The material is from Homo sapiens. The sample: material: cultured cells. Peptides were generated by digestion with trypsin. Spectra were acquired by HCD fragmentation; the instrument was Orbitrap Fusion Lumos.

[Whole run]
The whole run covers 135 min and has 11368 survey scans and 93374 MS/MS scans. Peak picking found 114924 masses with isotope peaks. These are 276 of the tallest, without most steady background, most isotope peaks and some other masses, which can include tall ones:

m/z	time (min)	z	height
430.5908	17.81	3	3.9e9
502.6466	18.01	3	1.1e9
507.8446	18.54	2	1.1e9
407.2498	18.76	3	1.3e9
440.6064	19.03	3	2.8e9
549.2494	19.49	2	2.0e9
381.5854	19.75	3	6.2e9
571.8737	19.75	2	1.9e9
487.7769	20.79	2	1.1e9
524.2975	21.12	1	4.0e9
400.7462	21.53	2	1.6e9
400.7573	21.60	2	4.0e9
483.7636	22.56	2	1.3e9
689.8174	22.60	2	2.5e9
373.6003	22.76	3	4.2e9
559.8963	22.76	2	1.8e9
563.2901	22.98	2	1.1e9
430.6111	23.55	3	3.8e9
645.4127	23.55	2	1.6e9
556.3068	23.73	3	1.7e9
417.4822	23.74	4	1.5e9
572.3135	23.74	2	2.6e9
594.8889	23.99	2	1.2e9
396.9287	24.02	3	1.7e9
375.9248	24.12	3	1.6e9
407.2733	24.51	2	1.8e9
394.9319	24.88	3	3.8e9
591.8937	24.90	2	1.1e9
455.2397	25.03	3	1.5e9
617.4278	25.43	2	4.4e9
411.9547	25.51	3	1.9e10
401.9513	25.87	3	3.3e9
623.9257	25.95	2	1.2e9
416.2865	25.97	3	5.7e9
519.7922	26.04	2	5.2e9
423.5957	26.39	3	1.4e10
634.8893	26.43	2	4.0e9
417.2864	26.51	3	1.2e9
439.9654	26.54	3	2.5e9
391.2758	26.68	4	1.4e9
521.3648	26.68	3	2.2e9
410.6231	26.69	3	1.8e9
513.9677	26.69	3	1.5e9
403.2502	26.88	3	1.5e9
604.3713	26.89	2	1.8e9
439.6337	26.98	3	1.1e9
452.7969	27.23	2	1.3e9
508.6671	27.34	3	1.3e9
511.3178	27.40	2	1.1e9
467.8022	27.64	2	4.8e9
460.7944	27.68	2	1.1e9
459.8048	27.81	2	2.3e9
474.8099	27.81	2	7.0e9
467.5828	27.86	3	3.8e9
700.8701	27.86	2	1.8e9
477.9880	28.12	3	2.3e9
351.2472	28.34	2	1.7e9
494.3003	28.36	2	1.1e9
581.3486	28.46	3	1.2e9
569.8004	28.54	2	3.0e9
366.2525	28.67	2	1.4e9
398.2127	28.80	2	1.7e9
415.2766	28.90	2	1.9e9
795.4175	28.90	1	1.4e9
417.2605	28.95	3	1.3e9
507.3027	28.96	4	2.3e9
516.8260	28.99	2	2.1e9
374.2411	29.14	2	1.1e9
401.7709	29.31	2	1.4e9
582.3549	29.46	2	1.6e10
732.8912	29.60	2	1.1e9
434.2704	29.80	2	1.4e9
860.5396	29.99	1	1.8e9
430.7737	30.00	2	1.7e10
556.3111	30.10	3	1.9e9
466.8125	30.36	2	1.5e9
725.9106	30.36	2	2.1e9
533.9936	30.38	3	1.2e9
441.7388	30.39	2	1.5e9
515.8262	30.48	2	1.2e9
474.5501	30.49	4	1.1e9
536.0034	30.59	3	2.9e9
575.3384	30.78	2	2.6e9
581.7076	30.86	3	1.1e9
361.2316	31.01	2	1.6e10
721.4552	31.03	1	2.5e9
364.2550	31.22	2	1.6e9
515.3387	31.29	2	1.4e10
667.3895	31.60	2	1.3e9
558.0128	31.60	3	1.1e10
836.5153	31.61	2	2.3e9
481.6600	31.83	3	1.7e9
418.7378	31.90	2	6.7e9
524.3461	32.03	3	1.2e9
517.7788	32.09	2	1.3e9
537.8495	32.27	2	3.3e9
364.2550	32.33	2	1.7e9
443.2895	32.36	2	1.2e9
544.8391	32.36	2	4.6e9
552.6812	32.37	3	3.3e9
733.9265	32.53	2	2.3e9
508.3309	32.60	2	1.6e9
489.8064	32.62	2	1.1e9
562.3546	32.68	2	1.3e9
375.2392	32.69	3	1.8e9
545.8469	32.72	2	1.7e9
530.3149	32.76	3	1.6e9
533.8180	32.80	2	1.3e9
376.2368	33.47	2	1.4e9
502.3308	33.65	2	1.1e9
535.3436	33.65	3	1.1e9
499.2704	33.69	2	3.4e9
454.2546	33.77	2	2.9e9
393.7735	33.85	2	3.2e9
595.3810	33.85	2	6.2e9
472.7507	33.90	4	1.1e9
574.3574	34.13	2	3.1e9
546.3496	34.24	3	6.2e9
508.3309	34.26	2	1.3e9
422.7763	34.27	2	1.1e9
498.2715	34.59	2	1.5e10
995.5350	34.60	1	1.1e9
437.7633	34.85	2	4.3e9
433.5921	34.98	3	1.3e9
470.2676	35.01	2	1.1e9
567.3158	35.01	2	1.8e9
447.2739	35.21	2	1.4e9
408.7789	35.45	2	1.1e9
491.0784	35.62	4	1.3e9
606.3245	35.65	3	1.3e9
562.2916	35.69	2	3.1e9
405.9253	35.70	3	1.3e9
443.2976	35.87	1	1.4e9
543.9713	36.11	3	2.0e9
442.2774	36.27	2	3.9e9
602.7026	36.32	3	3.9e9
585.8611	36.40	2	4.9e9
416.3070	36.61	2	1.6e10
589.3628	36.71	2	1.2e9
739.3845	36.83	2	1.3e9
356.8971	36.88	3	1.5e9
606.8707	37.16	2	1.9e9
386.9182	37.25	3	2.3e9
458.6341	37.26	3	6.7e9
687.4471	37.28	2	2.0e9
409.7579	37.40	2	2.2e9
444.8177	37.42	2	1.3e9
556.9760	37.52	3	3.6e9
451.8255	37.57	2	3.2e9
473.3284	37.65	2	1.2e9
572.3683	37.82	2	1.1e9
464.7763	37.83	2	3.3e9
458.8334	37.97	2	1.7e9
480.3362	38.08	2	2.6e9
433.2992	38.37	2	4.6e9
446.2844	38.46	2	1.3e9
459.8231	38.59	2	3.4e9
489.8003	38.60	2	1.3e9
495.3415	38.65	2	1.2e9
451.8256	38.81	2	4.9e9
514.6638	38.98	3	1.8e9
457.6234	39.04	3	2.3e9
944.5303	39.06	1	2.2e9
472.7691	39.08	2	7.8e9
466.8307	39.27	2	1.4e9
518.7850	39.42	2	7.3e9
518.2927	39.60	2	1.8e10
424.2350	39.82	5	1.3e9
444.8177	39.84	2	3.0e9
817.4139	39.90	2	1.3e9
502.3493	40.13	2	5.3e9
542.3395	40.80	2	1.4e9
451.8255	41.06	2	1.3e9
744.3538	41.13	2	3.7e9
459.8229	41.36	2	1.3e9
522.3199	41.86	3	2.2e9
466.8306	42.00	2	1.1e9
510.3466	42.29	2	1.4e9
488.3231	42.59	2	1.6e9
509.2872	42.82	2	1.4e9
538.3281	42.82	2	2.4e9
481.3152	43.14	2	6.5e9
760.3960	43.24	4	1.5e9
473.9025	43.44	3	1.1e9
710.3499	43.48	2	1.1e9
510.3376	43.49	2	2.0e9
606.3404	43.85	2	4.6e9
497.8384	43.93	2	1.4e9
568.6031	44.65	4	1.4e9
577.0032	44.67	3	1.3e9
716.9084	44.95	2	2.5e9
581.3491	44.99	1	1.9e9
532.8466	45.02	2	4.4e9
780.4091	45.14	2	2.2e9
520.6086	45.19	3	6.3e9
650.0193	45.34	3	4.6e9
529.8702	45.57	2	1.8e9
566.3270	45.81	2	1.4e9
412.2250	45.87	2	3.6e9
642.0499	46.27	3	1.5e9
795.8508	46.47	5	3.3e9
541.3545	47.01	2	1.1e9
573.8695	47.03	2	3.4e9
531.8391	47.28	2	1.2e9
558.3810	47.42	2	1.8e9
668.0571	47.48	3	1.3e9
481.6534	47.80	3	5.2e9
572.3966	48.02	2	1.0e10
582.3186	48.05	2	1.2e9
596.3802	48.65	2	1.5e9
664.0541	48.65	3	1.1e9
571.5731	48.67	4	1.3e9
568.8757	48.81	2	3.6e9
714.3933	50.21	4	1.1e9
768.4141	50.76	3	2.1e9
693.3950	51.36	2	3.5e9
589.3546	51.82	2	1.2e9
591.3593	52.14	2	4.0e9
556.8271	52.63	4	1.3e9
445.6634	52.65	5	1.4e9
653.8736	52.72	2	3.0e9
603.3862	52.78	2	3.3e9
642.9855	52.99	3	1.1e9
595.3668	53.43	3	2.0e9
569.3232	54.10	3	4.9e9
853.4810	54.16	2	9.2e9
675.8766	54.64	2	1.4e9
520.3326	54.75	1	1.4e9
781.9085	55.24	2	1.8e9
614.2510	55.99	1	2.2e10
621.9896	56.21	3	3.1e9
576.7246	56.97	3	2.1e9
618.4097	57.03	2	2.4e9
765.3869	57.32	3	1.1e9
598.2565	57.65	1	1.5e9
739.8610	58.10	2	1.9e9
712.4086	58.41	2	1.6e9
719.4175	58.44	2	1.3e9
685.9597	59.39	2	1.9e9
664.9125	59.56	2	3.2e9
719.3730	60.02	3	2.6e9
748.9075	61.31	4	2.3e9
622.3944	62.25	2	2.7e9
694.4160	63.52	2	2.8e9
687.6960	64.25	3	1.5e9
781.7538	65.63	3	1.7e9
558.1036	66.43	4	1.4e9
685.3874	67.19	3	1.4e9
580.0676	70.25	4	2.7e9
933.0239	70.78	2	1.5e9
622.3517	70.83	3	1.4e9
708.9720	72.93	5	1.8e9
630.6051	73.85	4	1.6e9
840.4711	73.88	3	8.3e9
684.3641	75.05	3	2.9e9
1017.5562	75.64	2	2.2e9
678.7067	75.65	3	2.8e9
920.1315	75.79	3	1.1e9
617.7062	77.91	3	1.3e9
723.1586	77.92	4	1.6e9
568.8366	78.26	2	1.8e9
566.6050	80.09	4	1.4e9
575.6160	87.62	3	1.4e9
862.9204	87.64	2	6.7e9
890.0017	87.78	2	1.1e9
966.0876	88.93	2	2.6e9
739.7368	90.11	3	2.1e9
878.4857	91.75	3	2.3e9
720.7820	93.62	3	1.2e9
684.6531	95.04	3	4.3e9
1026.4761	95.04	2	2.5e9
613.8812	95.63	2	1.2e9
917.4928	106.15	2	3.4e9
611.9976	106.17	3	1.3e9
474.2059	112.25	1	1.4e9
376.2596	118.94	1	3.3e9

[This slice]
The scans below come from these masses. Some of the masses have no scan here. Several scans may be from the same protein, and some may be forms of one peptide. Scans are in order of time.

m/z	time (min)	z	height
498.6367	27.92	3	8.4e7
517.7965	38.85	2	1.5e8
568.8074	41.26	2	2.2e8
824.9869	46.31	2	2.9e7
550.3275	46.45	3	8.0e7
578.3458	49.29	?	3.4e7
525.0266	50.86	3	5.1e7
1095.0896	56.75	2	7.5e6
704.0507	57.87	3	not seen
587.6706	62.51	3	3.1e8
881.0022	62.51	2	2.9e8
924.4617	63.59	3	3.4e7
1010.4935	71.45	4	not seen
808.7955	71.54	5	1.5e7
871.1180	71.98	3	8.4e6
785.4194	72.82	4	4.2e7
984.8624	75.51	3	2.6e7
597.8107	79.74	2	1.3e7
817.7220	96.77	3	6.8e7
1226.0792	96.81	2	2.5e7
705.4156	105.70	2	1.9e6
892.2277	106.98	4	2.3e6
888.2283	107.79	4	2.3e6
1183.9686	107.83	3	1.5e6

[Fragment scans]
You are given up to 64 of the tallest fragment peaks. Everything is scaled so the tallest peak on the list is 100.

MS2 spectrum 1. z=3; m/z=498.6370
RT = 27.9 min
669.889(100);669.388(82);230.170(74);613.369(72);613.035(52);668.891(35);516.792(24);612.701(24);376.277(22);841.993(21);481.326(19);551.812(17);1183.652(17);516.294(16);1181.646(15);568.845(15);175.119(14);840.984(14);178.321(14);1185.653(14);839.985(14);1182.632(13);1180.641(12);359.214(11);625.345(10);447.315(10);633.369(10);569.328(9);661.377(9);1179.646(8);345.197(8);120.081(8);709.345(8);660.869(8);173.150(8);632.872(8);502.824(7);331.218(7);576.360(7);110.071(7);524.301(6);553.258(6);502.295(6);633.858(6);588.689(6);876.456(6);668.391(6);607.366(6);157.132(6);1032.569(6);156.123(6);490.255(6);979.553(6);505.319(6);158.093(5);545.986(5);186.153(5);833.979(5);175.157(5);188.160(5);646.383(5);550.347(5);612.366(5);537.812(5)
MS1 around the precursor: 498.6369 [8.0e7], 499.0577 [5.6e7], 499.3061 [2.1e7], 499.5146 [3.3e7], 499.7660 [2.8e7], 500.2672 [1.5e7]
Possible sequences:
1. [TMT6plex]-EMAK[TMT6plex]EAK[TMT6plex] (90%)
Protein: RNA-binding protein 25 (RBM25, P49756)
Annotation: {"tag ion": 230.17, "a1": 331.22, "b1": 359.21, "y1": 376.28, "y2": 447.32, "b2": 490.26, "b5++": 524.30, "y3": 576.36}

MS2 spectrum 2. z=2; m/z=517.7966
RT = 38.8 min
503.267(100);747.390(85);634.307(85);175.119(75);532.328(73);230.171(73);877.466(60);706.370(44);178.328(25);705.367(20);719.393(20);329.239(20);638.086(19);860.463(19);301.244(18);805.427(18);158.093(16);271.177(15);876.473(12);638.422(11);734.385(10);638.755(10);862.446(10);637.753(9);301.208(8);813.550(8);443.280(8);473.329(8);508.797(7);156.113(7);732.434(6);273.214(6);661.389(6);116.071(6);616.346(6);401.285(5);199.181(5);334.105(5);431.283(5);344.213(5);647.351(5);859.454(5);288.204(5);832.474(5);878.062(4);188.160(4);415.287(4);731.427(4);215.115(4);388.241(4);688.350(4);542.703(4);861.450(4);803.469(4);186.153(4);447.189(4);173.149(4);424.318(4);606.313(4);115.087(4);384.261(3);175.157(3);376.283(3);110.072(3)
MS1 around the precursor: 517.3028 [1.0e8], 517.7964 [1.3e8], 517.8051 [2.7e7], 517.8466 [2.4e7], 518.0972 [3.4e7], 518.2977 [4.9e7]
Possible sequences:
1. [TMT6plex]-ASDMLIR (99%)
Protein: RNA-binding protein 25 (RBM25, P49756)
Annotation: {"y1-NH3": 158.09, "y1": 175.12, "tag ion": 230.17, "y2-NH3": 271.18, "a1": 273.21, "y2": 288.20, "b1": 301.21, "int SDM": 334.11, "y3-NH3": 384.26, "b2": 388.24, "y3": 401.29, "int SDML": 447.19, "b3": 503.27, "precursor-H2O++": 508.80, "y4": 532.33, "a4": 606.31, "b4": 634.31, "y5": 647.35, "a5": 719.39, "y6": 734.39, "b5": 747.39, "b6": 860.46}

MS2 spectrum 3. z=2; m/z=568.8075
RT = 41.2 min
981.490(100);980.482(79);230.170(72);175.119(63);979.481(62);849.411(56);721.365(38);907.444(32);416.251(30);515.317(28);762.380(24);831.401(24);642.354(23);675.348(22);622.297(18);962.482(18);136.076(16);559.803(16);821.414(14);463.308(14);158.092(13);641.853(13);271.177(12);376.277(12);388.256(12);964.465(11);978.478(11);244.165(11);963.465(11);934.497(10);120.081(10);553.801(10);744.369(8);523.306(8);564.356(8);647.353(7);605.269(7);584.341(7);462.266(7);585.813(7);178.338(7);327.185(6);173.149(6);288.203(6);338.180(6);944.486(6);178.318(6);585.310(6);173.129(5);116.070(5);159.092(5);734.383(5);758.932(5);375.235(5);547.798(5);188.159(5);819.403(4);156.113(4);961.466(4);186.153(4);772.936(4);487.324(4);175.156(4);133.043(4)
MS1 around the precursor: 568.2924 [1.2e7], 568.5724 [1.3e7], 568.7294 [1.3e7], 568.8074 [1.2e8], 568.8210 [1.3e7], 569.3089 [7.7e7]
Possible sequences:
1. [TMT6plex]-WVC[Carbamidomethyl]SSLR (99%)
Protein: Fatty acid synthase (FASN, P49327)
Annotation: {"Imm-C(cam)": 133.04, "y1-NH3": 158.09, "Imm-W": 159.09, "y1": 175.12, "tag ion": 230.17, "y2-NH3": 271.18, "y2": 288.20, "y3": 375.24, "a1": 388.26, "b1": 416.25, "y4": 462.27, "a2": 487.32, "b2": 515.32, "precursor-H2O++": 559.80, "y5-NH3": 605.27, "y5": 622.30, "a3": 647.35, "b3": 675.35, "y6": 721.37, "a4": 734.38, "b4-H2O": 744.37, "b4": 762.38, "a5": 821.41, "b5-H2O": 831.40, "b5": 849.41, "b6-H2O": 944.49}

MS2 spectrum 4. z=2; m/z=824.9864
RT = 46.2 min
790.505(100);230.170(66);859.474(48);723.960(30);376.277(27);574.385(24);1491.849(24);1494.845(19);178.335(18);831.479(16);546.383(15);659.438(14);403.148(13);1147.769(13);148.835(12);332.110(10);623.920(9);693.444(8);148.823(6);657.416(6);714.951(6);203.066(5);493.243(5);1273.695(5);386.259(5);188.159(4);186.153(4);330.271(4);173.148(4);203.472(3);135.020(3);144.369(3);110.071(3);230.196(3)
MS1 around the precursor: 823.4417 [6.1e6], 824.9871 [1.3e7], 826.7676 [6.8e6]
Possible sequences:
1. SDEAVK[TMT6plex]PFGLK[TMT6plex] (99%)
Protein: Fatty acid synthase (FASN, P49327)
Annotation: {"b2": 203.07, "tag ion": 230.17, "b3": 332.11, "y1": 376.28, "b4": 403.15, "y3": 546.38, "y6++": 574.39, "y7++": 623.92, "int EAVK[TMT6plex]": 657.42, "y8++": 659.44, "y9-H2O++": 714.95, "y9++": 723.96, "y5": 790.51, "a6": 831.48, "b6": 859.47, "y6": 1147.77, "b10": 1273.70}

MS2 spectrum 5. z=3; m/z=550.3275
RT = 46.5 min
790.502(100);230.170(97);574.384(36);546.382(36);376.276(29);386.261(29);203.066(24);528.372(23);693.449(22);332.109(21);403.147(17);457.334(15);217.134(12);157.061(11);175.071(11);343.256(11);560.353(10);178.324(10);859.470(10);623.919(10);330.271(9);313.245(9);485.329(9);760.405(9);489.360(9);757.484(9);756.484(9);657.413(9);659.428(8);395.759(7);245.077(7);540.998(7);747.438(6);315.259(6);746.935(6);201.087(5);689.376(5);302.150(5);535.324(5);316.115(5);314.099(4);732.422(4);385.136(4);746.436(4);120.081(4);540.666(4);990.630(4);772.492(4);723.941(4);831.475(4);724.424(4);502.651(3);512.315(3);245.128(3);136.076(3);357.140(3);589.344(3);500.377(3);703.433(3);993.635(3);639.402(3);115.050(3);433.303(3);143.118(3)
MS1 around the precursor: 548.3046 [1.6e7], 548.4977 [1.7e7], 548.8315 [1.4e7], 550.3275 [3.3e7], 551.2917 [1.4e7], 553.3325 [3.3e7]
The same neutral mass as scan 4, at another charge and at about the same time. Recurring here: that scan's b3, b4, b6, y1, y3, y5, y6++ and y7++.
Possible sequences:
1. SDEAVK[TMT6plex]PFGLK[TMT6plex] (99%)
Protein: Fatty acid synthase (FASN, P49327)
Annotation: {"Imm-F": 120.08, "a2": 175.07, "int EA": 201.09, "b2": 203.07, "int PF-CO": 217.13, "tag ion": 230.17, "int DE": 245.08, "int PF": 245.13, "int PFG": 302.15, "b3-H2O": 314.10, "int DEA": 316.12, "b3": 332.11, "y1": 376.28, "b4-H2O": 385.14, "y5++": 395.76, "b4": 403.15, "int VK[TMT6plex]": 457.33, "y2": 489.36, "y3-H2O": 528.37, "y3": 546.38, "y6++": 574.38, "y7++": 623.92, "int EAVK[TMT6plex]": 657.41, "y4": 693.45, "y5": 790.50, "a6": 831.48, "b6": 859.47}

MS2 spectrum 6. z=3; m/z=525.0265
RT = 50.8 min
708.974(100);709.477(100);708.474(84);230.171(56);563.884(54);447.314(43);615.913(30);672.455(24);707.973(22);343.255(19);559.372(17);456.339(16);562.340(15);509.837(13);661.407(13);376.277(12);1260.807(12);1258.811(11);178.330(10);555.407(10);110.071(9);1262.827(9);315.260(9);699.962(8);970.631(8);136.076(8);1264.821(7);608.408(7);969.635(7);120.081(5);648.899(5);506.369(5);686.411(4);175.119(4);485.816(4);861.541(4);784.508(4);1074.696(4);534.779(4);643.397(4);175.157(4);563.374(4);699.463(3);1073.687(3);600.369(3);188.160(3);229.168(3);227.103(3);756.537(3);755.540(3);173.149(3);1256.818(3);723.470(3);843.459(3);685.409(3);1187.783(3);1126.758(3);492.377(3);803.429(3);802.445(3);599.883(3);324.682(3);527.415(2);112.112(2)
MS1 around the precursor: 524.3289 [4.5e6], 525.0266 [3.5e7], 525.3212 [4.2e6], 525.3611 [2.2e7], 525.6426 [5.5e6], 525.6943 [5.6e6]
Possible sequences:
1. [TMT6plex]-LLVK[TMT6plex]VDAK[TMT6plex] (99%)
Protein: RNA-binding protein 25 (RBM25, P49756)
Annotation: {"tag ion": 230.17, "a1": 315.26, "b1": 343.26, "y1": 376.28, "y2": 447.31, "b2": 456.34, "b5++": 506.37, "y5++": 509.84, "a3": 527.42, "b3": 555.41, "y6++": 559.37, "y3": 562.34, "b6++": 563.88, "y7++": 615.91, "y4-H2O": 643.40, "y4": 661.41, "b6": 1126.76}

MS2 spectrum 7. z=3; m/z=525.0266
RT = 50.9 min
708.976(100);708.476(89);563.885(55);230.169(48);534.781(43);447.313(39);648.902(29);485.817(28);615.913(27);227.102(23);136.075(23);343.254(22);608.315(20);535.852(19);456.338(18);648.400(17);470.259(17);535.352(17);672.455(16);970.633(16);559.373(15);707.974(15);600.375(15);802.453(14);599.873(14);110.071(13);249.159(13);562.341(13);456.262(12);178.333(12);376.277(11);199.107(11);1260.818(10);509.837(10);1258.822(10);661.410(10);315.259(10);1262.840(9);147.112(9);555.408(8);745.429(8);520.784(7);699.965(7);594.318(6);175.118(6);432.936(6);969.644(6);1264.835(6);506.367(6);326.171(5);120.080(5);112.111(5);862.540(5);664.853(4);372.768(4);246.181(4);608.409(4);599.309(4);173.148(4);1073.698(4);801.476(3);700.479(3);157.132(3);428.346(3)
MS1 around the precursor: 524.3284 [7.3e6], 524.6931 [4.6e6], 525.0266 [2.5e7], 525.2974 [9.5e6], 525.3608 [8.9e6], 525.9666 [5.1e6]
Same precursor as scan 6 and at about the same time. Recurring here: scan 6's b6++, y1, y2, y3, y4, y5++, y6++ and y7++.
Possible sequences:
1. [TMT6plex]-LLVK[TMT6plex]VDAK[TMT6plex] (99%)
Protein: RNA-binding protein 25 (RBM25, P49756)
Annotation: {"tag ion": 230.17, "a1": 315.26, "b1": 343.25, "y1": 376.28, "a2": 428.35, "y2": 447.31, "b2": 456.34, "b5++": 506.37, "y5++": 509.84, "b3": 555.41, "y6++": 559.37, "y3": 562.34, "b6++": 563.89, "y7++": 615.91, "y4": 661.41}

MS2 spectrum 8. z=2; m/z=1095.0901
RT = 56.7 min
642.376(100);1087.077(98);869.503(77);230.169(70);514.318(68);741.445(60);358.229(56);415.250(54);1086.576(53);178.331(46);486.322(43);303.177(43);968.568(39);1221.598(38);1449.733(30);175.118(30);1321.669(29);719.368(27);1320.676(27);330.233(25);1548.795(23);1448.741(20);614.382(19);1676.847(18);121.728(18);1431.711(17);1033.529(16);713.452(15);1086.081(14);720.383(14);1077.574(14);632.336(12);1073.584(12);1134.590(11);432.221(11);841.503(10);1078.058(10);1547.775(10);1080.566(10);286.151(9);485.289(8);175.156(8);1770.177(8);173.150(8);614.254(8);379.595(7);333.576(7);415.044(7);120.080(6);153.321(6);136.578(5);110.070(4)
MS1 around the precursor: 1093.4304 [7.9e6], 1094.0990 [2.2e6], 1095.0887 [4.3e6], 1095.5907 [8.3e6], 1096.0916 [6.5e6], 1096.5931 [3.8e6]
Possible sequences:
1. [TMT6plex]-QGVQVQVSTSNISSLEGAR (99%)
Protein: Fatty acid synthase (FASN, P49327)
Annotation: {"y1": 175.12, "tag ion": 230.17, "y3-NH3": 286.15, "y3": 303.18, "a1": 330.23, "b1": 358.23, "b2": 415.25, "y4": 432.22, "a3": 486.32, "b3": 514.32, "a4": 614.38, "y6": 632.34, "b4": 642.38, "a5": 713.45, "y7": 719.37, "b5": 741.45, "a6": 841.50, "b6": 869.50, "b7": 968.57, "y10": 1033.53, "precursor-H2O++": 1086.08, "precursor-NH3++": 1086.58, "precursor-NH3++ 13C": 1087.08, "y12": 1221.60, "y13": 1320.68, "y13 13C": 1321.67, "y14-NH3": 1431.71, "y14": 1448.74, "y14 13C": 1449.73}

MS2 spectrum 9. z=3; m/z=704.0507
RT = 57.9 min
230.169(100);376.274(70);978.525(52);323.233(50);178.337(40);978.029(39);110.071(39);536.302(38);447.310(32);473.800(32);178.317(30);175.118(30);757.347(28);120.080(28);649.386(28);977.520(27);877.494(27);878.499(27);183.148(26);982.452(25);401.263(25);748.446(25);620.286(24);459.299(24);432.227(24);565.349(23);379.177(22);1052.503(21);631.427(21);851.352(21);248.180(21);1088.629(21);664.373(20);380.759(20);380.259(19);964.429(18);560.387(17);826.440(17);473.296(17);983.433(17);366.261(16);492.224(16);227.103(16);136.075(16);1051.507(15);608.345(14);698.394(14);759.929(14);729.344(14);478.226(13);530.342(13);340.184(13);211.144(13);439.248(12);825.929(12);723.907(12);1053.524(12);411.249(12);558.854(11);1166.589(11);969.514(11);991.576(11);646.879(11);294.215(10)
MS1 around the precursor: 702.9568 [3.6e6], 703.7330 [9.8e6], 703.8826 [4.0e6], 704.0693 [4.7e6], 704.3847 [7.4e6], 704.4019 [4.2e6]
Possible sequences:
1. [TMT6plex]-SN[Deamidated]MGHPEPASGLAALAK[TMT6plex] (98%)
Protein: Fatty acid synthase (FASN, P49327)
Annotation: {"Imm-H": 110.07, "tag ion": 230.17, "y1": 376.27, "b5++": 379.18, "b2": 432.23, "y2": 447.31, "b7++": 492.22, "y3": 560.39, "b4": 620.29, "y4": 631.43, "b5": 757.35, "b7": 983.43}

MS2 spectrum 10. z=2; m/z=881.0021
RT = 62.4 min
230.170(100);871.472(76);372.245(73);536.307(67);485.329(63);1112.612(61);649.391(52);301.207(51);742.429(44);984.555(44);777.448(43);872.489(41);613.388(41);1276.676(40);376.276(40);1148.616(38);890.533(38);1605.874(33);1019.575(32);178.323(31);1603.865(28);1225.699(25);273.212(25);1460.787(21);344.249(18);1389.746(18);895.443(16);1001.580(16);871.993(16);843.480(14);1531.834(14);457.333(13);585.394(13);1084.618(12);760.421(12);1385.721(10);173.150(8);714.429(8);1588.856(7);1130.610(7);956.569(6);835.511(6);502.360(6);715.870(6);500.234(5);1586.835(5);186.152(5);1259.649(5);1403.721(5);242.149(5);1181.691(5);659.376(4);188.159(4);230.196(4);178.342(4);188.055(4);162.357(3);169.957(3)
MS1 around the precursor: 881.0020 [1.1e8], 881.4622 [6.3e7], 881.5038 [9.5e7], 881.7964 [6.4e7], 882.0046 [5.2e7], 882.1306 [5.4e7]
Possible sequences:
1. [TMT6plex]-AALQEELQLC[Carbamidomethyl]K[TMT6plex] (99%)
Protein: Fatty acid synthase (FASN, P49327)
Annotation: {"tag ion": 230.17, "int LQ": 242.15, "a1": 273.21, "b1": 301.21, "a2": 344.25, "b2": 372.25, "y1": 376.28, "a3": 457.33, "b3": 485.33, "int LQEE": 500.23, "y2": 536.31, "a4": 585.39, "b4": 613.39, "y3": 649.39, "b5": 742.43, "y4-NH3": 760.42, "y4": 777.45, "a6": 843.48, "b6": 871.47, "precursor-H2O++": 871.99, "precursor-NH3++": 872.49, "y5": 890.53, "b7": 984.56, "y6": 1019.58, "a8": 1084.62, "b8": 1112.61, "y7-H2O": 1130.61, "y7": 1148.62, "b9": 1225.70, "y8-NH3": 1259.65, "y8": 1276.68, "b10": 1385.72, "y10": 1460.79}

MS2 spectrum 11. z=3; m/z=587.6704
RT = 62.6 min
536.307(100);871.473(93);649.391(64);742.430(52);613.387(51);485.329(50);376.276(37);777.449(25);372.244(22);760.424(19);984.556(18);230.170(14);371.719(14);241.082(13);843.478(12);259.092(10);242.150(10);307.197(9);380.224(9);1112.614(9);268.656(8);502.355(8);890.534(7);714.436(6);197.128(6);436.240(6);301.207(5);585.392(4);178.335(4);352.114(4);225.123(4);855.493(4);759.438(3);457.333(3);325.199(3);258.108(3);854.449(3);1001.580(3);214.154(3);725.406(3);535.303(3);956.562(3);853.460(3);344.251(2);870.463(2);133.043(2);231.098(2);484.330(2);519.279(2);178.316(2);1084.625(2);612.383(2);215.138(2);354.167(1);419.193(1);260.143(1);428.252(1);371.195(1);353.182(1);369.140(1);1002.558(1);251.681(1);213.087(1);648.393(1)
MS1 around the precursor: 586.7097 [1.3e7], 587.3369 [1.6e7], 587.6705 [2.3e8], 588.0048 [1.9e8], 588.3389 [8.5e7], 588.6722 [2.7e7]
Same neutral mass as scan 10, in a different charge state and at about the same time. Shared peaks include that scan's b6, b7, b8, y1, y2, y3, y4 and y5.
Possible sequences:
1. [TMT6plex]-AALQEELQLC[Carbamidomethyl]K[TMT6plex] (99%)
Protein: Fatty acid synthase (FASN, P49327)
Annotation: {"Imm-C(cam)": 133.04, "int LQ-CO": 214.15, "tag ion": 230.17, "int EE-CO": 231.10, "int EE-H2O": 241.08, "int LQ": 242.15, "int QE": 258.11, "int EE": 259.09, "y2-NH3++": 260.14, "y2++": 268.66, "b1": 301.21, "y3++": 325.20, "a2": 344.25, "int LQE-H2O": 353.18, "int LQE": 371.20, "b2": 372.24, "y1": 376.28, "a3": 457.33, "b3": 485.33, "y2-NH3": 519.28, "y2": 536.31, "a4": 585.39, "b4": 613.39, "y3": 649.39, "a5": 714.44, "b5-NH3": 725.41, "b5": 742.43, "y4-H2O": 759.44, "y4-NH3": 760.42, "y4": 777.45, "a6": 843.48, "b6-H2O": 853.46, "b6-NH3": 854.45, "b6": 871.47, "y5": 890.53, "a7": 956.56, "b7": 984.56, "y6-NH3": 1002.56, "a8": 1084.63, "b8": 1112.61}

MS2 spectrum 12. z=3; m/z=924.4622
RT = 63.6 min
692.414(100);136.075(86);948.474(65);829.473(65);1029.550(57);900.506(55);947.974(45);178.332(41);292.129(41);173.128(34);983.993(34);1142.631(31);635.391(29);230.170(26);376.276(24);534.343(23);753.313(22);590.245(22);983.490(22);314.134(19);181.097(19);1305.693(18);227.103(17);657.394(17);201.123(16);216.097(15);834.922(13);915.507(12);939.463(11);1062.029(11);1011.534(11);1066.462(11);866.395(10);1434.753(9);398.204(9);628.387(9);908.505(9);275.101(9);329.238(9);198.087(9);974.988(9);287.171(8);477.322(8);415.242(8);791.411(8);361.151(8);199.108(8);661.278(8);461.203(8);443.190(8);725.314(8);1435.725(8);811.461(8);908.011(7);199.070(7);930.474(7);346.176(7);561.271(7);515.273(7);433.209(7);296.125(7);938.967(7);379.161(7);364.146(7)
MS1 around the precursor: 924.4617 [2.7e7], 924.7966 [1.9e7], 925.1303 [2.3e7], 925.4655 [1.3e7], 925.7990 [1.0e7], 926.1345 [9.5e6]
Possible sequences:
1. SLYQSAGVAPESFEYIEAHGTGTK[TMT6plex] (99%)
Protein: Fatty acid synthase (FASN, P49327)
Annotation: {"Imm-Y": 136.08, "a2": 173.13, "int QS-H2O": 198.09, "int PE-CO": 199.11, "b2": 201.12, "int QS": 216.10, "int PE": 227.10, "tag ion": 230.17, "int YQ": 292.13, "int PES-H2O": 296.13, "int PES": 314.13, "b3-H2O": 346.18, "int YQS-H2O": 361.15, "y1": 376.28, "int YQS": 379.16, "y6++": 415.24, "int PESF": 461.20, "y2": 477.32, "y8++": 515.27, "y3": 534.34, "b5-H2O": 561.27, "int PESFE": 590.25, "y4": 635.39, "y5": 692.41, "int PESFEY": 753.31, "y12++": 791.41, "y6-H2O": 811.46, "y6": 829.47, "y13++": 834.92, "y7": 900.51, "y15-H2O++": 938.97, "y15-NH3++": 939.46, "y15++": 947.97, "y15++ 13C": 948.47, "y16-NH3++": 974.99, "y16++": 983.49, "y16++ 13C": 983.99, "y8-H2O": 1011.53, "y8": 1029.55, "y9": 1142.63, "y10": 1305.69, "y11": 1434.75}

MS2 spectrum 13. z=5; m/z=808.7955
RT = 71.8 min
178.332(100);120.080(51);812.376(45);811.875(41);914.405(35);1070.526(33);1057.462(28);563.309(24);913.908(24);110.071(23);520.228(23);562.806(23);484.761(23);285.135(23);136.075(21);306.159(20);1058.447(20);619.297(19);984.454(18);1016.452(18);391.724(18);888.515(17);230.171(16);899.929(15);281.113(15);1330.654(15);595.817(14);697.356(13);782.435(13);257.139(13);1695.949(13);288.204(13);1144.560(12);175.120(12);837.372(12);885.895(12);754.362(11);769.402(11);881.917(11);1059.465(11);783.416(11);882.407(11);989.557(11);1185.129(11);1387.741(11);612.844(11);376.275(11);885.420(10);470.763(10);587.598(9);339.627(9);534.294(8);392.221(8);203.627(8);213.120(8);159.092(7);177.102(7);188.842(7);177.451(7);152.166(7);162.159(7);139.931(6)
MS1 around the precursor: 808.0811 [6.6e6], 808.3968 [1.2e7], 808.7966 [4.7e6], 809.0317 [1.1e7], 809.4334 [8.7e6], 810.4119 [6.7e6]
Possible sequences:
1. [TMT6plex]-GTHTGVWVGVSGSETSEALSRDPETLVGYSMVGC[Carbamidomethyl]QR picked at isotope +1 (90%)
Protein: Fatty acid synthase (FASN, P49327)
Annotation: {"Imm-H": 110.07, "Imm-Y": 136.08, "Imm-W": 159.09, "y1": 175.12, "tag ion": 230.17, "b6++": 391.72, "b7++": 484.76, "y4": 520.23, "b8++": 534.29, "b9++": 562.81, "b9++ 13C": 563.31, "y5": 619.30, "b6": 782.44, "y7": 837.37, "y9": 1057.46}

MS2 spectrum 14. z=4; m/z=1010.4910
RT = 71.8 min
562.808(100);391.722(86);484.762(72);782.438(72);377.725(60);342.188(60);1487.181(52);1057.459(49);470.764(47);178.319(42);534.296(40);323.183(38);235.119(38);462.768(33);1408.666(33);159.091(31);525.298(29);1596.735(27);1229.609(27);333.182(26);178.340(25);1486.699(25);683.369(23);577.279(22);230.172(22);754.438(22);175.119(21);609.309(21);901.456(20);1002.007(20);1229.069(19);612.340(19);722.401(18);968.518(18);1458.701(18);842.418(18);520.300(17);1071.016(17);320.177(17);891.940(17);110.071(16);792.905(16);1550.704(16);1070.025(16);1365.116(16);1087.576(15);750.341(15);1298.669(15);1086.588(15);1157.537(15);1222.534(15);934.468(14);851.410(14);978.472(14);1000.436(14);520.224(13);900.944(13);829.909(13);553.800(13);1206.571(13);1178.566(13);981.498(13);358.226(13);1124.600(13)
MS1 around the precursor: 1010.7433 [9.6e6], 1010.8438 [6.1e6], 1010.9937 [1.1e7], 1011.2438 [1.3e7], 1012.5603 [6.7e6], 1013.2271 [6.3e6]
Possible sequences:
1. [TMT6plex]-GTHTGVWVGVSGSETSEALSRDPETLVGYSMVGC[Carbamidomethyl]QR (90%)
Protein: Fatty acid synthase (FASN, P49327)
Annotation: {"Imm-H": 110.07, "Imm-W": 159.09, "y1": 175.12, "tag ion": 230.17, "b5-H2O++": 333.18, "b5++": 342.19, "b6++": 391.72, "b7++": 484.76, "b3": 525.30, "b8++": 534.30, "b9-H2O++": 553.80, "b9++": 562.81, "b10++": 612.34, "b5": 683.37, "y6": 750.34, "a6": 754.44, "b6": 782.44, "b7": 968.52, "y8": 1000.44, "y9": 1057.46, "y19++": 1070.03, "b9": 1124.60, "y28++": 1486.70}

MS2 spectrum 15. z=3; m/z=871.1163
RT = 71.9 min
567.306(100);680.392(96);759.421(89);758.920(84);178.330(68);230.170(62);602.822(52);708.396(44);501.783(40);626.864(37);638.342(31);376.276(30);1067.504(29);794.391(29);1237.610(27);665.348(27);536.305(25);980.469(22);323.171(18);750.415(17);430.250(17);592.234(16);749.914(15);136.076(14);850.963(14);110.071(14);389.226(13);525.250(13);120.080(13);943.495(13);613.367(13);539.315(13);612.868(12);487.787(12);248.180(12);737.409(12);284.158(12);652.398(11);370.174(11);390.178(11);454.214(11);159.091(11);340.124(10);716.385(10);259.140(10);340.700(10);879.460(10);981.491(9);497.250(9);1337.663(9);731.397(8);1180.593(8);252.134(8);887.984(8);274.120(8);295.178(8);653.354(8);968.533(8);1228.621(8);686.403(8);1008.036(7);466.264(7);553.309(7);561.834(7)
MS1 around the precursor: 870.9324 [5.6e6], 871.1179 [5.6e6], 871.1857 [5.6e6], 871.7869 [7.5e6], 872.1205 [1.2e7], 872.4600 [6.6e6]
Possible sequences:
1. [TMT6plex]-EAHLPPGAMAAVGLSWEEC[Carbamidomethyl]K[TMT6plex] (99%)
Protein: Fatty acid synthase (FASN, P49327)
Annotation: {"Imm-H": 110.07, "Imm-W": 159.09, "tag ion": 230.17, "int PPG": 252.13, "int SW": 274.12, "b3++": 284.16, "int PPGA": 323.17, "b4++": 340.70, "y1": 376.28, "b5++": 389.23, "b2": 430.25, "int PPGAM": 454.21, "b7++": 466.26, "b8++": 501.78, "y6-H2O++": 525.25, "y2": 536.31, "a3": 539.32, "b3": 567.31, "b10++": 602.82, "b11++": 638.34, "a4": 652.40, "y3": 665.35, "b4": 680.39, "b13++": 716.39, "y4": 794.39, "y5": 980.47, "y6": 1067.50, "y7": 1180.59, "y8": 1237.61}

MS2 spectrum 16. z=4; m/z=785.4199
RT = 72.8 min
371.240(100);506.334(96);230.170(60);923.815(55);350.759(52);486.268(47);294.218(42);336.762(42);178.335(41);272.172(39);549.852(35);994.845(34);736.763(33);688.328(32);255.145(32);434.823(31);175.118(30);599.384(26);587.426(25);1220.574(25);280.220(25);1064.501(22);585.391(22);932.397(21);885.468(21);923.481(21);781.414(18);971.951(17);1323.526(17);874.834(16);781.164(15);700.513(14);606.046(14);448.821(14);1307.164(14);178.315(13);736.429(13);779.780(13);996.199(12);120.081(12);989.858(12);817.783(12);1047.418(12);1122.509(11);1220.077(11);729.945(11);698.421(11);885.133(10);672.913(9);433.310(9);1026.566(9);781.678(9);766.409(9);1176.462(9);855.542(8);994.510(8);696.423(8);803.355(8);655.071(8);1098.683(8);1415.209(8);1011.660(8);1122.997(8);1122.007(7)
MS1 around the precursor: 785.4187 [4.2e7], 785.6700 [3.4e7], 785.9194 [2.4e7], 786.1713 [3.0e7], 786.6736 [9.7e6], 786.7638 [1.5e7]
Possible sequences:
1. [TMT6plex]-K[TMT6plex]LPVDSVFNK[TMT6plex]FEDEDSDDVPR (99%)
Protein: RNA-binding protein 25 (RBM25, P49756)
Annotation: {"Imm-F": 120.08, "y1": 175.12, "tag ion": 230.17, "y2-NH3": 255.15, "y2": 272.17, "b1++": 294.22, "b2++": 350.76, "y3": 371.24, "b4++": 448.82, "y4": 486.27, "b5++": 506.33, "b6++": 549.85, "b1": 587.43, "b7++": 599.38, "b10+++": 606.05, "b11+++": 655.07, "b8++": 672.91, "y6": 688.33, "b2": 700.51, "b9++": 729.95, "b13+++": 736.43, "b13+++ 13C": 736.76, "precursor-NH3++++": 781.16, "precursor-NH3++++ 13C": 781.41, "y7": 803.36, "b15+++": 817.78, "b17+++": 885.13, "b17+++ 13C": 885.47, "b18+++": 923.48, "b18+++ 13C": 923.82, "y8": 932.40, "b5": 1011.66, "y9": 1047.42, "y16++": 1064.50, "b6": 1098.68, "y17++": 1122.01, "y17++ 13C": 1122.51, "y10": 1176.46, "y19++": 1220.08, "y19++ 13C": 1220.57, "y11": 1323.53}

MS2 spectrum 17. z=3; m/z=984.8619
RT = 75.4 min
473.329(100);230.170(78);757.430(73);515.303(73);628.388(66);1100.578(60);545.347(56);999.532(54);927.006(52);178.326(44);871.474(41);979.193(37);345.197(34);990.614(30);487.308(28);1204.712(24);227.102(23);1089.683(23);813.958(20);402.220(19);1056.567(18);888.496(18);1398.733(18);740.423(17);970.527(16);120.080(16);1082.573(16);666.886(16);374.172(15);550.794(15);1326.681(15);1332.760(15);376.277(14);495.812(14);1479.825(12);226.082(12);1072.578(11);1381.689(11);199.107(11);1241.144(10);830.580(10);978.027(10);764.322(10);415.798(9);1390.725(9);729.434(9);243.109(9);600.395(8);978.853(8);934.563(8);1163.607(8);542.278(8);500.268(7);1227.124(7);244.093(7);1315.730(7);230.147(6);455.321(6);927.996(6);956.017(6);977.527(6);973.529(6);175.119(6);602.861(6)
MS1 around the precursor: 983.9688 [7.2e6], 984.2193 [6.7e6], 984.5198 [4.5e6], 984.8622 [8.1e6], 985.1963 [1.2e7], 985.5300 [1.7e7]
Possible sequences:
1. [TMT6plex]-DGLLENQTPEFFQDVC[Carbamidomethyl]K[TMT6plex]PK[TMT6plex] (99%)
Protein: Fatty acid synthase (FASN, P49327)
Annotation: {"Imm-F": 120.08, "int TP": 199.11, "int EN-H2O": 226.08, "int PE": 227.10, "tag ion": 230.17, "int NQ": 243.11, "int EN": 244.09, "b1": 345.20, "int PEF": 374.17, "y1": 376.28, "b2": 402.22, "y3++": 415.80, "y2-H2O": 455.32, "y2": 473.33, "a3": 487.31, "y4++": 495.81, "b3": 515.30, "y5++": 545.35, "a4": 600.40, "y6++": 602.86, "b4": 628.39, "y7++": 666.89, "a5": 729.43, "y8++": 740.42, "b5": 757.43, "int PEFFQD": 764.32, "y9++": 813.96, "y3": 830.58, "b6": 871.47, "y11++": 927.01, "y12++": 977.53, "y12++ 13C": 978.03, "precursor-H2O+++": 978.85, "precursor-NH3+++": 979.19, "y4": 990.61, "b7": 999.53, "a8": 1072.58, "b8-H2O": 1082.57, "y5": 1089.68, "b8": 1100.58, "y6": 1204.71, "b10": 1326.68, "y7": 1332.76}

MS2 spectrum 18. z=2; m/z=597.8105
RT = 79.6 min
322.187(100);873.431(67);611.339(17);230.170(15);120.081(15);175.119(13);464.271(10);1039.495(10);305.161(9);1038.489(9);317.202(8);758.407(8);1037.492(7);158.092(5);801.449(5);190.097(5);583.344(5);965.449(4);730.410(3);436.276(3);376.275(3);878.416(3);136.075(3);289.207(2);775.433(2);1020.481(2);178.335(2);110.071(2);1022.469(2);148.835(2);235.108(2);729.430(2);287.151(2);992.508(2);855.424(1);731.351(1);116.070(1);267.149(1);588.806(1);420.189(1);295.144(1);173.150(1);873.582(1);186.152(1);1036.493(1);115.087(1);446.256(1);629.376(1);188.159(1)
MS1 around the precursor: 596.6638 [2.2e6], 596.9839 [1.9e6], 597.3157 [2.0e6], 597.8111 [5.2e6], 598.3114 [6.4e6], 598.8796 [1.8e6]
Possible sequences:
1. [TMT6plex]-SFFFDFR (99%)
Protein: Fatty acid synthase (FASN, P49327)
Annotation: {"Imm-F": 120.08, "y1-NH3": 158.09, "y1": 175.12, "tag ion": 230.17, "int FF-CO": 267.15, "a1": 289.21, "int FF": 295.14, "y2-NH3": 305.16, "b1": 317.20, "y2": 322.19, "y3-NH3": 420.19, "a2": 436.28, "b2-H2O": 446.26, "b2": 464.27, "a3": 583.34, "precursor-H2O++": 588.81, "b3": 611.34, "a4": 730.41, "y5": 731.35, "b4": 758.41, "b5-H2O": 855.42, "b5": 873.43, "y6": 878.42}

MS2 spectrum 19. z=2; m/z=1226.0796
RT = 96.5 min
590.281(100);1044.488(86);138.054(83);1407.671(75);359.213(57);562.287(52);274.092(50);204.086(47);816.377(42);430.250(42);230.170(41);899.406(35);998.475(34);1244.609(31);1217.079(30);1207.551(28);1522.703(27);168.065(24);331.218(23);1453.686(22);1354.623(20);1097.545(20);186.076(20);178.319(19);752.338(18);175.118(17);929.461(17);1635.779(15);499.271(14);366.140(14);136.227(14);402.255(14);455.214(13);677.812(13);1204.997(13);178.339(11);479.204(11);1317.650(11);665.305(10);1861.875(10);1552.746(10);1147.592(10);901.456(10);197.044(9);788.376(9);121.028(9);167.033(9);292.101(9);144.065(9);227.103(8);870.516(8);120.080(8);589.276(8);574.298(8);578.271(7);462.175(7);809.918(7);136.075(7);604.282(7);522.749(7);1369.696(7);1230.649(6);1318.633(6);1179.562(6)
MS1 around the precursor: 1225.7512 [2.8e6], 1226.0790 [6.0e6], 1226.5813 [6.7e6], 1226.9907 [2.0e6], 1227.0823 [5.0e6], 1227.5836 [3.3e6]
Possible sequences:
1. [TMT6plex]-EAC[Carbamidomethyl]PELDYFVVFSSVSC[Carbamidomethyl]GR (99%)
Protein: Fatty acid synthase (FASN, P49327)
Annotation: {"Imm-F": 120.08, "Imm-Y": 136.08, "y1": 175.12, "int PE": 227.10, "tag ion": 230.17, "a1": 331.22, "b1": 359.21, "a2": 402.26, "b2": 430.25, "int PELD": 455.21, "y4-NH3": 462.18, "y4": 479.20, "a3": 562.29, "y5": 578.27, "b3": 590.28, "y6": 665.31, "y7": 752.34, "a5": 788.38, "b5": 816.38, "y8": 899.41, "b6": 929.46, "y9": 998.48, "b7": 1044.49, "y10": 1097.55, "a8": 1179.56, "b8": 1207.55, "precursor-H2O++": 1217.08, "y11": 1244.61, "b9": 1354.62, "y12": 1407.67, "b10": 1453.69, "y13": 1522.70, "b11": 1552.75, "y14": 1635.78, "y16": 1861.88}

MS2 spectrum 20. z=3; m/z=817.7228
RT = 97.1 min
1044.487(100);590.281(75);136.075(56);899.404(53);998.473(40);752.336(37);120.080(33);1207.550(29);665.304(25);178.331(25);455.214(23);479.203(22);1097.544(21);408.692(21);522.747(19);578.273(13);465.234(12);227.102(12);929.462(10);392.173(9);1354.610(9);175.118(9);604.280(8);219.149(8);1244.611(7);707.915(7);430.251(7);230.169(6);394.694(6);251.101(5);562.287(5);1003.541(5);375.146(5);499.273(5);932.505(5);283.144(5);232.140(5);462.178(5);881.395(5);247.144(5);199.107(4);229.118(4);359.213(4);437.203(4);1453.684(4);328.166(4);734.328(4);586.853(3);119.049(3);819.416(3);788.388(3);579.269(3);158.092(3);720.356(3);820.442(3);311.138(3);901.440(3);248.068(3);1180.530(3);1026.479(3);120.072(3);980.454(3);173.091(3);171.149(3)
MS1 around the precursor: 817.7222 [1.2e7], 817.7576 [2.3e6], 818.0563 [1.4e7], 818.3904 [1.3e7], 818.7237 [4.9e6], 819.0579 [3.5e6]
The same neutral mass as scan 19, in a different charge state. Shared peaks include that scan's y4, y5, y6, y7, y8, y9, y10 and y11.
Possible sequences:
1. [TMT6plex]-EAC[Carbamidomethyl]PELDYFVVFSSVSC[Carbamidomethyl]GR (99%)
Protein: Fatty acid synthase (FASN, P49327)
Annotation: {"Imm-F": 120.08, "Imm-Y": 136.08, "y1-NH3": 158.09, "y1": 175.12, "int PE-CO": 199.11, "int FV-CO": 219.15, "int PE": 227.10, "int LD": 229.12, "tag ion": 230.17, "y2": 232.14, "int FV": 247.14, "int SC[Carbamidomethyl]": 248.07, "int YF-CO": 283.14, "int YF": 311.14, "b1": 359.21, "y3-NH3": 375.15, "y3": 392.17, "b2": 430.25, "int PELD": 455.21, "y4-NH3": 462.18, "y4": 479.20, "a3": 562.29, "y5": 578.27, "b3": 590.28, "y6": 665.30, "y7-H2O": 734.33, "y7": 752.34, "y8-H2O": 881.40, "y8": 899.40, "b6": 929.46, "y9-H2O": 980.45, "y9": 998.47, "b7-H2O": 1026.48, "b7": 1044.49, "y10": 1097.54, "b8": 1207.55, "y11": 1244.61, "b9": 1354.61, "b10": 1453.68}

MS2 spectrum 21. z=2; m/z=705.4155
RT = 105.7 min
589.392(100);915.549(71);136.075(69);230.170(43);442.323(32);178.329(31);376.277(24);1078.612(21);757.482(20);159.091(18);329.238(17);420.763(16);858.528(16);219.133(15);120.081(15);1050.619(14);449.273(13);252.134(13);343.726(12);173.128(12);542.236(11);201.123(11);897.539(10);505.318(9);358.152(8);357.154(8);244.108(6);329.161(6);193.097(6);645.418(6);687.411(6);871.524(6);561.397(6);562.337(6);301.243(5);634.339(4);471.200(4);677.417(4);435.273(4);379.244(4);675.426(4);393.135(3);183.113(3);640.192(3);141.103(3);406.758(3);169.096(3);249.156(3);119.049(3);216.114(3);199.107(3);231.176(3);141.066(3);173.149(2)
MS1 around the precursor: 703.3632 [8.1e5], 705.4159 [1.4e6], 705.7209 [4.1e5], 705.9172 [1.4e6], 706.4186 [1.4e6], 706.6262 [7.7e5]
Possible sequences:
1. [TMT6plex]-VLFPATGYLSI (99%)
Protein: Fatty acid synthase (FASN, P49327)
Annotation: {"Imm-F": 120.08, "Imm-Y": 136.08, "int PA-CO": 141.10, "int PA": 169.10, "y2-H2O": 201.12, "y2": 219.13, "tag ion": 230.17, "tag ion 13C": 231.18, "a1": 301.24, "b1": 329.24, "b2": 442.32, "a3": 561.40, "b3": 589.39, "b5": 757.48, "b6": 858.53, "b7-H2O": 897.54, "b7": 915.55, "a8": 1050.62, "b8": 1078.61}

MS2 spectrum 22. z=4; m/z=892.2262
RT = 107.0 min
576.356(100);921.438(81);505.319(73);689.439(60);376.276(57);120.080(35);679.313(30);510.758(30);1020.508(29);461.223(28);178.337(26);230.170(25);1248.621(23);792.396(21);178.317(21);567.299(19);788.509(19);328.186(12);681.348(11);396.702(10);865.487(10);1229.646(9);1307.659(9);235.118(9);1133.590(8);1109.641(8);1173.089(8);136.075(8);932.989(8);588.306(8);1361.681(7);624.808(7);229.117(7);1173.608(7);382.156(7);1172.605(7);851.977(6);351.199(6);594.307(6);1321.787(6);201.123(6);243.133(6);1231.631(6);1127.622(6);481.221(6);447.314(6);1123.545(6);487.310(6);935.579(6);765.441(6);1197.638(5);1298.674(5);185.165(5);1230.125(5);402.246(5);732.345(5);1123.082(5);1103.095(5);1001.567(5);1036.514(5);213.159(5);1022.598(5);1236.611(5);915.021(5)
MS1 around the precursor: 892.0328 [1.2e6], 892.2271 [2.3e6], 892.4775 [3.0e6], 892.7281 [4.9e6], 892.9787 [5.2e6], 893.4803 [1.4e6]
Possible sequences:
1. [TMT6plex]-MASC[Carbamidomethyl]LEVLDLFLNQPHM[Oxidation]VLSSFVLAEK[TMT6plex] (98%)
Protein: Fatty acid synthase (FASN, P49327)
Annotation: {"Imm-F": 120.08, "int VL-CO": 185.17, "int LS": 201.12, "int VL": 213.16, "int EV": 229.12, "tag ion": 230.17, "int PH": 235.12, "int LE": 243.13, "int VLD": 328.19, "y1": 376.28, "int PHM[Oxidation]": 382.16, "int PHM[Oxidation]V": 481.22, "y2-H2O": 487.31, "y2": 505.32, "y3": 576.36, "int PHM[Oxidation]VL": 594.31, "b4": 679.31, "y4": 689.44, "y5": 788.51, "b5": 792.40, "y13++": 851.98, "b6": 921.44, "y6": 935.58, "b7": 1020.51, "y17++": 1103.10, "y8": 1109.64, "b8": 1133.59, "b9": 1248.62, "b21-NH3++": 1307.66, "y10": 1321.79}

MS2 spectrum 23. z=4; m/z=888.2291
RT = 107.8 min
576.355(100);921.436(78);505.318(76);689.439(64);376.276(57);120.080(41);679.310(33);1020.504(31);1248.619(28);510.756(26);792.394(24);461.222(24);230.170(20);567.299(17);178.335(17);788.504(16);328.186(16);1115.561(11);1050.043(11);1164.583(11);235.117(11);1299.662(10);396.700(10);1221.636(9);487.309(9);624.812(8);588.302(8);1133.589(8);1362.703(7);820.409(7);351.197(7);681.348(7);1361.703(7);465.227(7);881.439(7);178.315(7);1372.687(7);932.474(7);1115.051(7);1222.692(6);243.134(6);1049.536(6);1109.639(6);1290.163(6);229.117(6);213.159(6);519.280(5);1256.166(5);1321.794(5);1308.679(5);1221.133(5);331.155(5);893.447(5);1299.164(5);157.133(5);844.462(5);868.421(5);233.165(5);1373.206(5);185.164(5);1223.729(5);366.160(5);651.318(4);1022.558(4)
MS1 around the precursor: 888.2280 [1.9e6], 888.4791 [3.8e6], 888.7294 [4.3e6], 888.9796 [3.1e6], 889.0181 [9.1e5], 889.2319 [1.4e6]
Relative to scan 22, this peptide measures about 15.99 Da lighter. The peaks in common include that scan's b9, y1, y2, y3, y4, y5, y8 and y10.
Possible sequences:
1. [TMT6plex]-MASC[Carbamidomethyl]LEVLDLFLNQPHMVLSSFVLAEK[TMT6plex] (99%)
Protein: Fatty acid synthase (FASN, P49327)
Annotation: {"Imm-F": 120.08, "int VL-CO": 185.16, "int VL": 213.16, "int EV": 229.12, "tag ion": 230.17, "int PH": 235.12, "int LE": 243.13, "int VLD": 328.19, "int PHM": 366.16, "y1": 376.28, "int PHMV": 465.23, "y2-H2O": 487.31, "y2": 505.32, "b3": 519.28, "y3": 576.36, "a4": 651.32, "b4": 679.31, "y4": 689.44, "y5": 788.50, "b5": 792.39, "a6": 893.45, "b6": 921.44, "b7": 1020.50, "b16++": 1049.54, "b16++ 13C": 1050.04, "y8": 1109.64, "b17++": 1115.05, "b17++ 13C": 1115.56, "b8": 1133.59, "b18++": 1164.58, "b19++": 1221.13, "b19++ 13C": 1221.64, "b9": 1248.62, "b21-H2O++": 1299.16, "b21-NH3++": 1299.66, "y10": 1321.79, "b10": 1361.70, "b10 13C": 1362.70, "b22-H2O++": 1372.69}

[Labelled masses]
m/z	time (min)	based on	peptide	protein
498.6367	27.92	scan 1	[TMT6plex]-EMAK[TMT6plex]EAK[TMT6plex]	RBM25
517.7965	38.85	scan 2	[TMT6plex]-ASDMLIR	RBM25
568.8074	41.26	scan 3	[TMT6plex]-WVC[Carbamidomethyl]SSLR	FASN
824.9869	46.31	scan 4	SDEAVK[TMT6plex]PFGLK[TMT6plex]	FASN
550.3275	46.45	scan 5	SDEAVK[TMT6plex]PFGLK[TMT6plex]	FASN
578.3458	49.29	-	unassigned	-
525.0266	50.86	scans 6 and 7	[TMT6plex]-LLVK[TMT6plex]VDAK[TMT6plex]	RBM25
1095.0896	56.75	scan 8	[TMT6plex]-QGVQVQVSTSNISSLEGAR	FASN
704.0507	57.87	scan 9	[TMT6plex]-SN[Deamidated]MGHPEPASGLAALAK[TMT6plex]	FASN
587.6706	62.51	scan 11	[TMT6plex]-AALQEELQLC[Carbamidomethyl]K[TMT6plex]	FASN
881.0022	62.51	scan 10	[TMT6plex]-AALQEELQLC[Carbamidomethyl]K[TMT6plex]	FASN
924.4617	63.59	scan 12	SLYQSAGVAPESFEYIEAHGTGTK[TMT6plex]	FASN
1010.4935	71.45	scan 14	[TMT6plex]-GTHTGVWVGVSGSETSEALSRDPETLVGYSMVGC[Carbamidomethyl]QR	FASN
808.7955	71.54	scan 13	[TMT6plex]-GTHTGVWVGVSGSETSEALSRDPETLVGYSMVGC[Carbamidomethyl]QR picked at isotope +1	FASN
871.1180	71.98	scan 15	[TMT6plex]-EAHLPPGAMAAVGLSWEEC[Carbamidomethyl]K[TMT6plex]	FASN
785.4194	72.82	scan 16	[TMT6plex]-K[TMT6plex]LPVDSVFNK[TMT6plex]FEDEDSDDVPR	RBM25
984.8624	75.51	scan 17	[TMT6plex]-DGLLENQTPEFFQDVC[Carbamidomethyl]K[TMT6plex]PK[TMT6plex]	FASN
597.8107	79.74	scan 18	[TMT6plex]-SFFFDFR	FASN
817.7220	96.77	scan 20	[TMT6plex]-EAC[Carbamidomethyl]PELDYFVVFSSVSC[Carbamidomethyl]GR	FASN
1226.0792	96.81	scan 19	[TMT6plex]-EAC[Carbamidomethyl]PELDYFVVFSSVSC[Carbamidomethyl]GR	FASN
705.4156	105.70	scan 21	[TMT6plex]-VLFPATGYLSI	FASN
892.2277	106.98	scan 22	[TMT6plex]-MASC[Carbamidomethyl]LEVLDLFLNQPHM[Oxidation]VLSSFVLAEK[TMT6plex]	FASN
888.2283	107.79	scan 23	[TMT6plex]-MASC[Carbamidomethyl]LEVLDLFLNQPHMVLSSFVLAEK[TMT6plex]	FASN
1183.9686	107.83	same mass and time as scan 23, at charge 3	[TMT6plex]-MASC[Carbamidomethyl]LEVLDLFLNQPHMVLSSFVLAEK[TMT6plex]	FASN

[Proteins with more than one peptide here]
- Scans 1, 2, 6, 7 and 16: 4 peptides of RNA-binding protein 25 (RBM25, P49756). These scans cover residues 98-104, 157-164, 488-494 and 688-708 of its 843 residues.
- Scans 3, 4, 5, 8, 9, 10, 11, 12, 13, 14, 15, 17, 18, 19, 20, 21, 22 and 23: 13 peptides of Fatty acid synthase (FASN, P49327). These scans cover residues 102-137, 145-151, 275-298, 327-343, 523-533, 612-631, 884-894, 1132-1142, 1546-1552, 1935-1953, 1977-1995, 2008-2026 and 2088-2114 of its 2511 residues.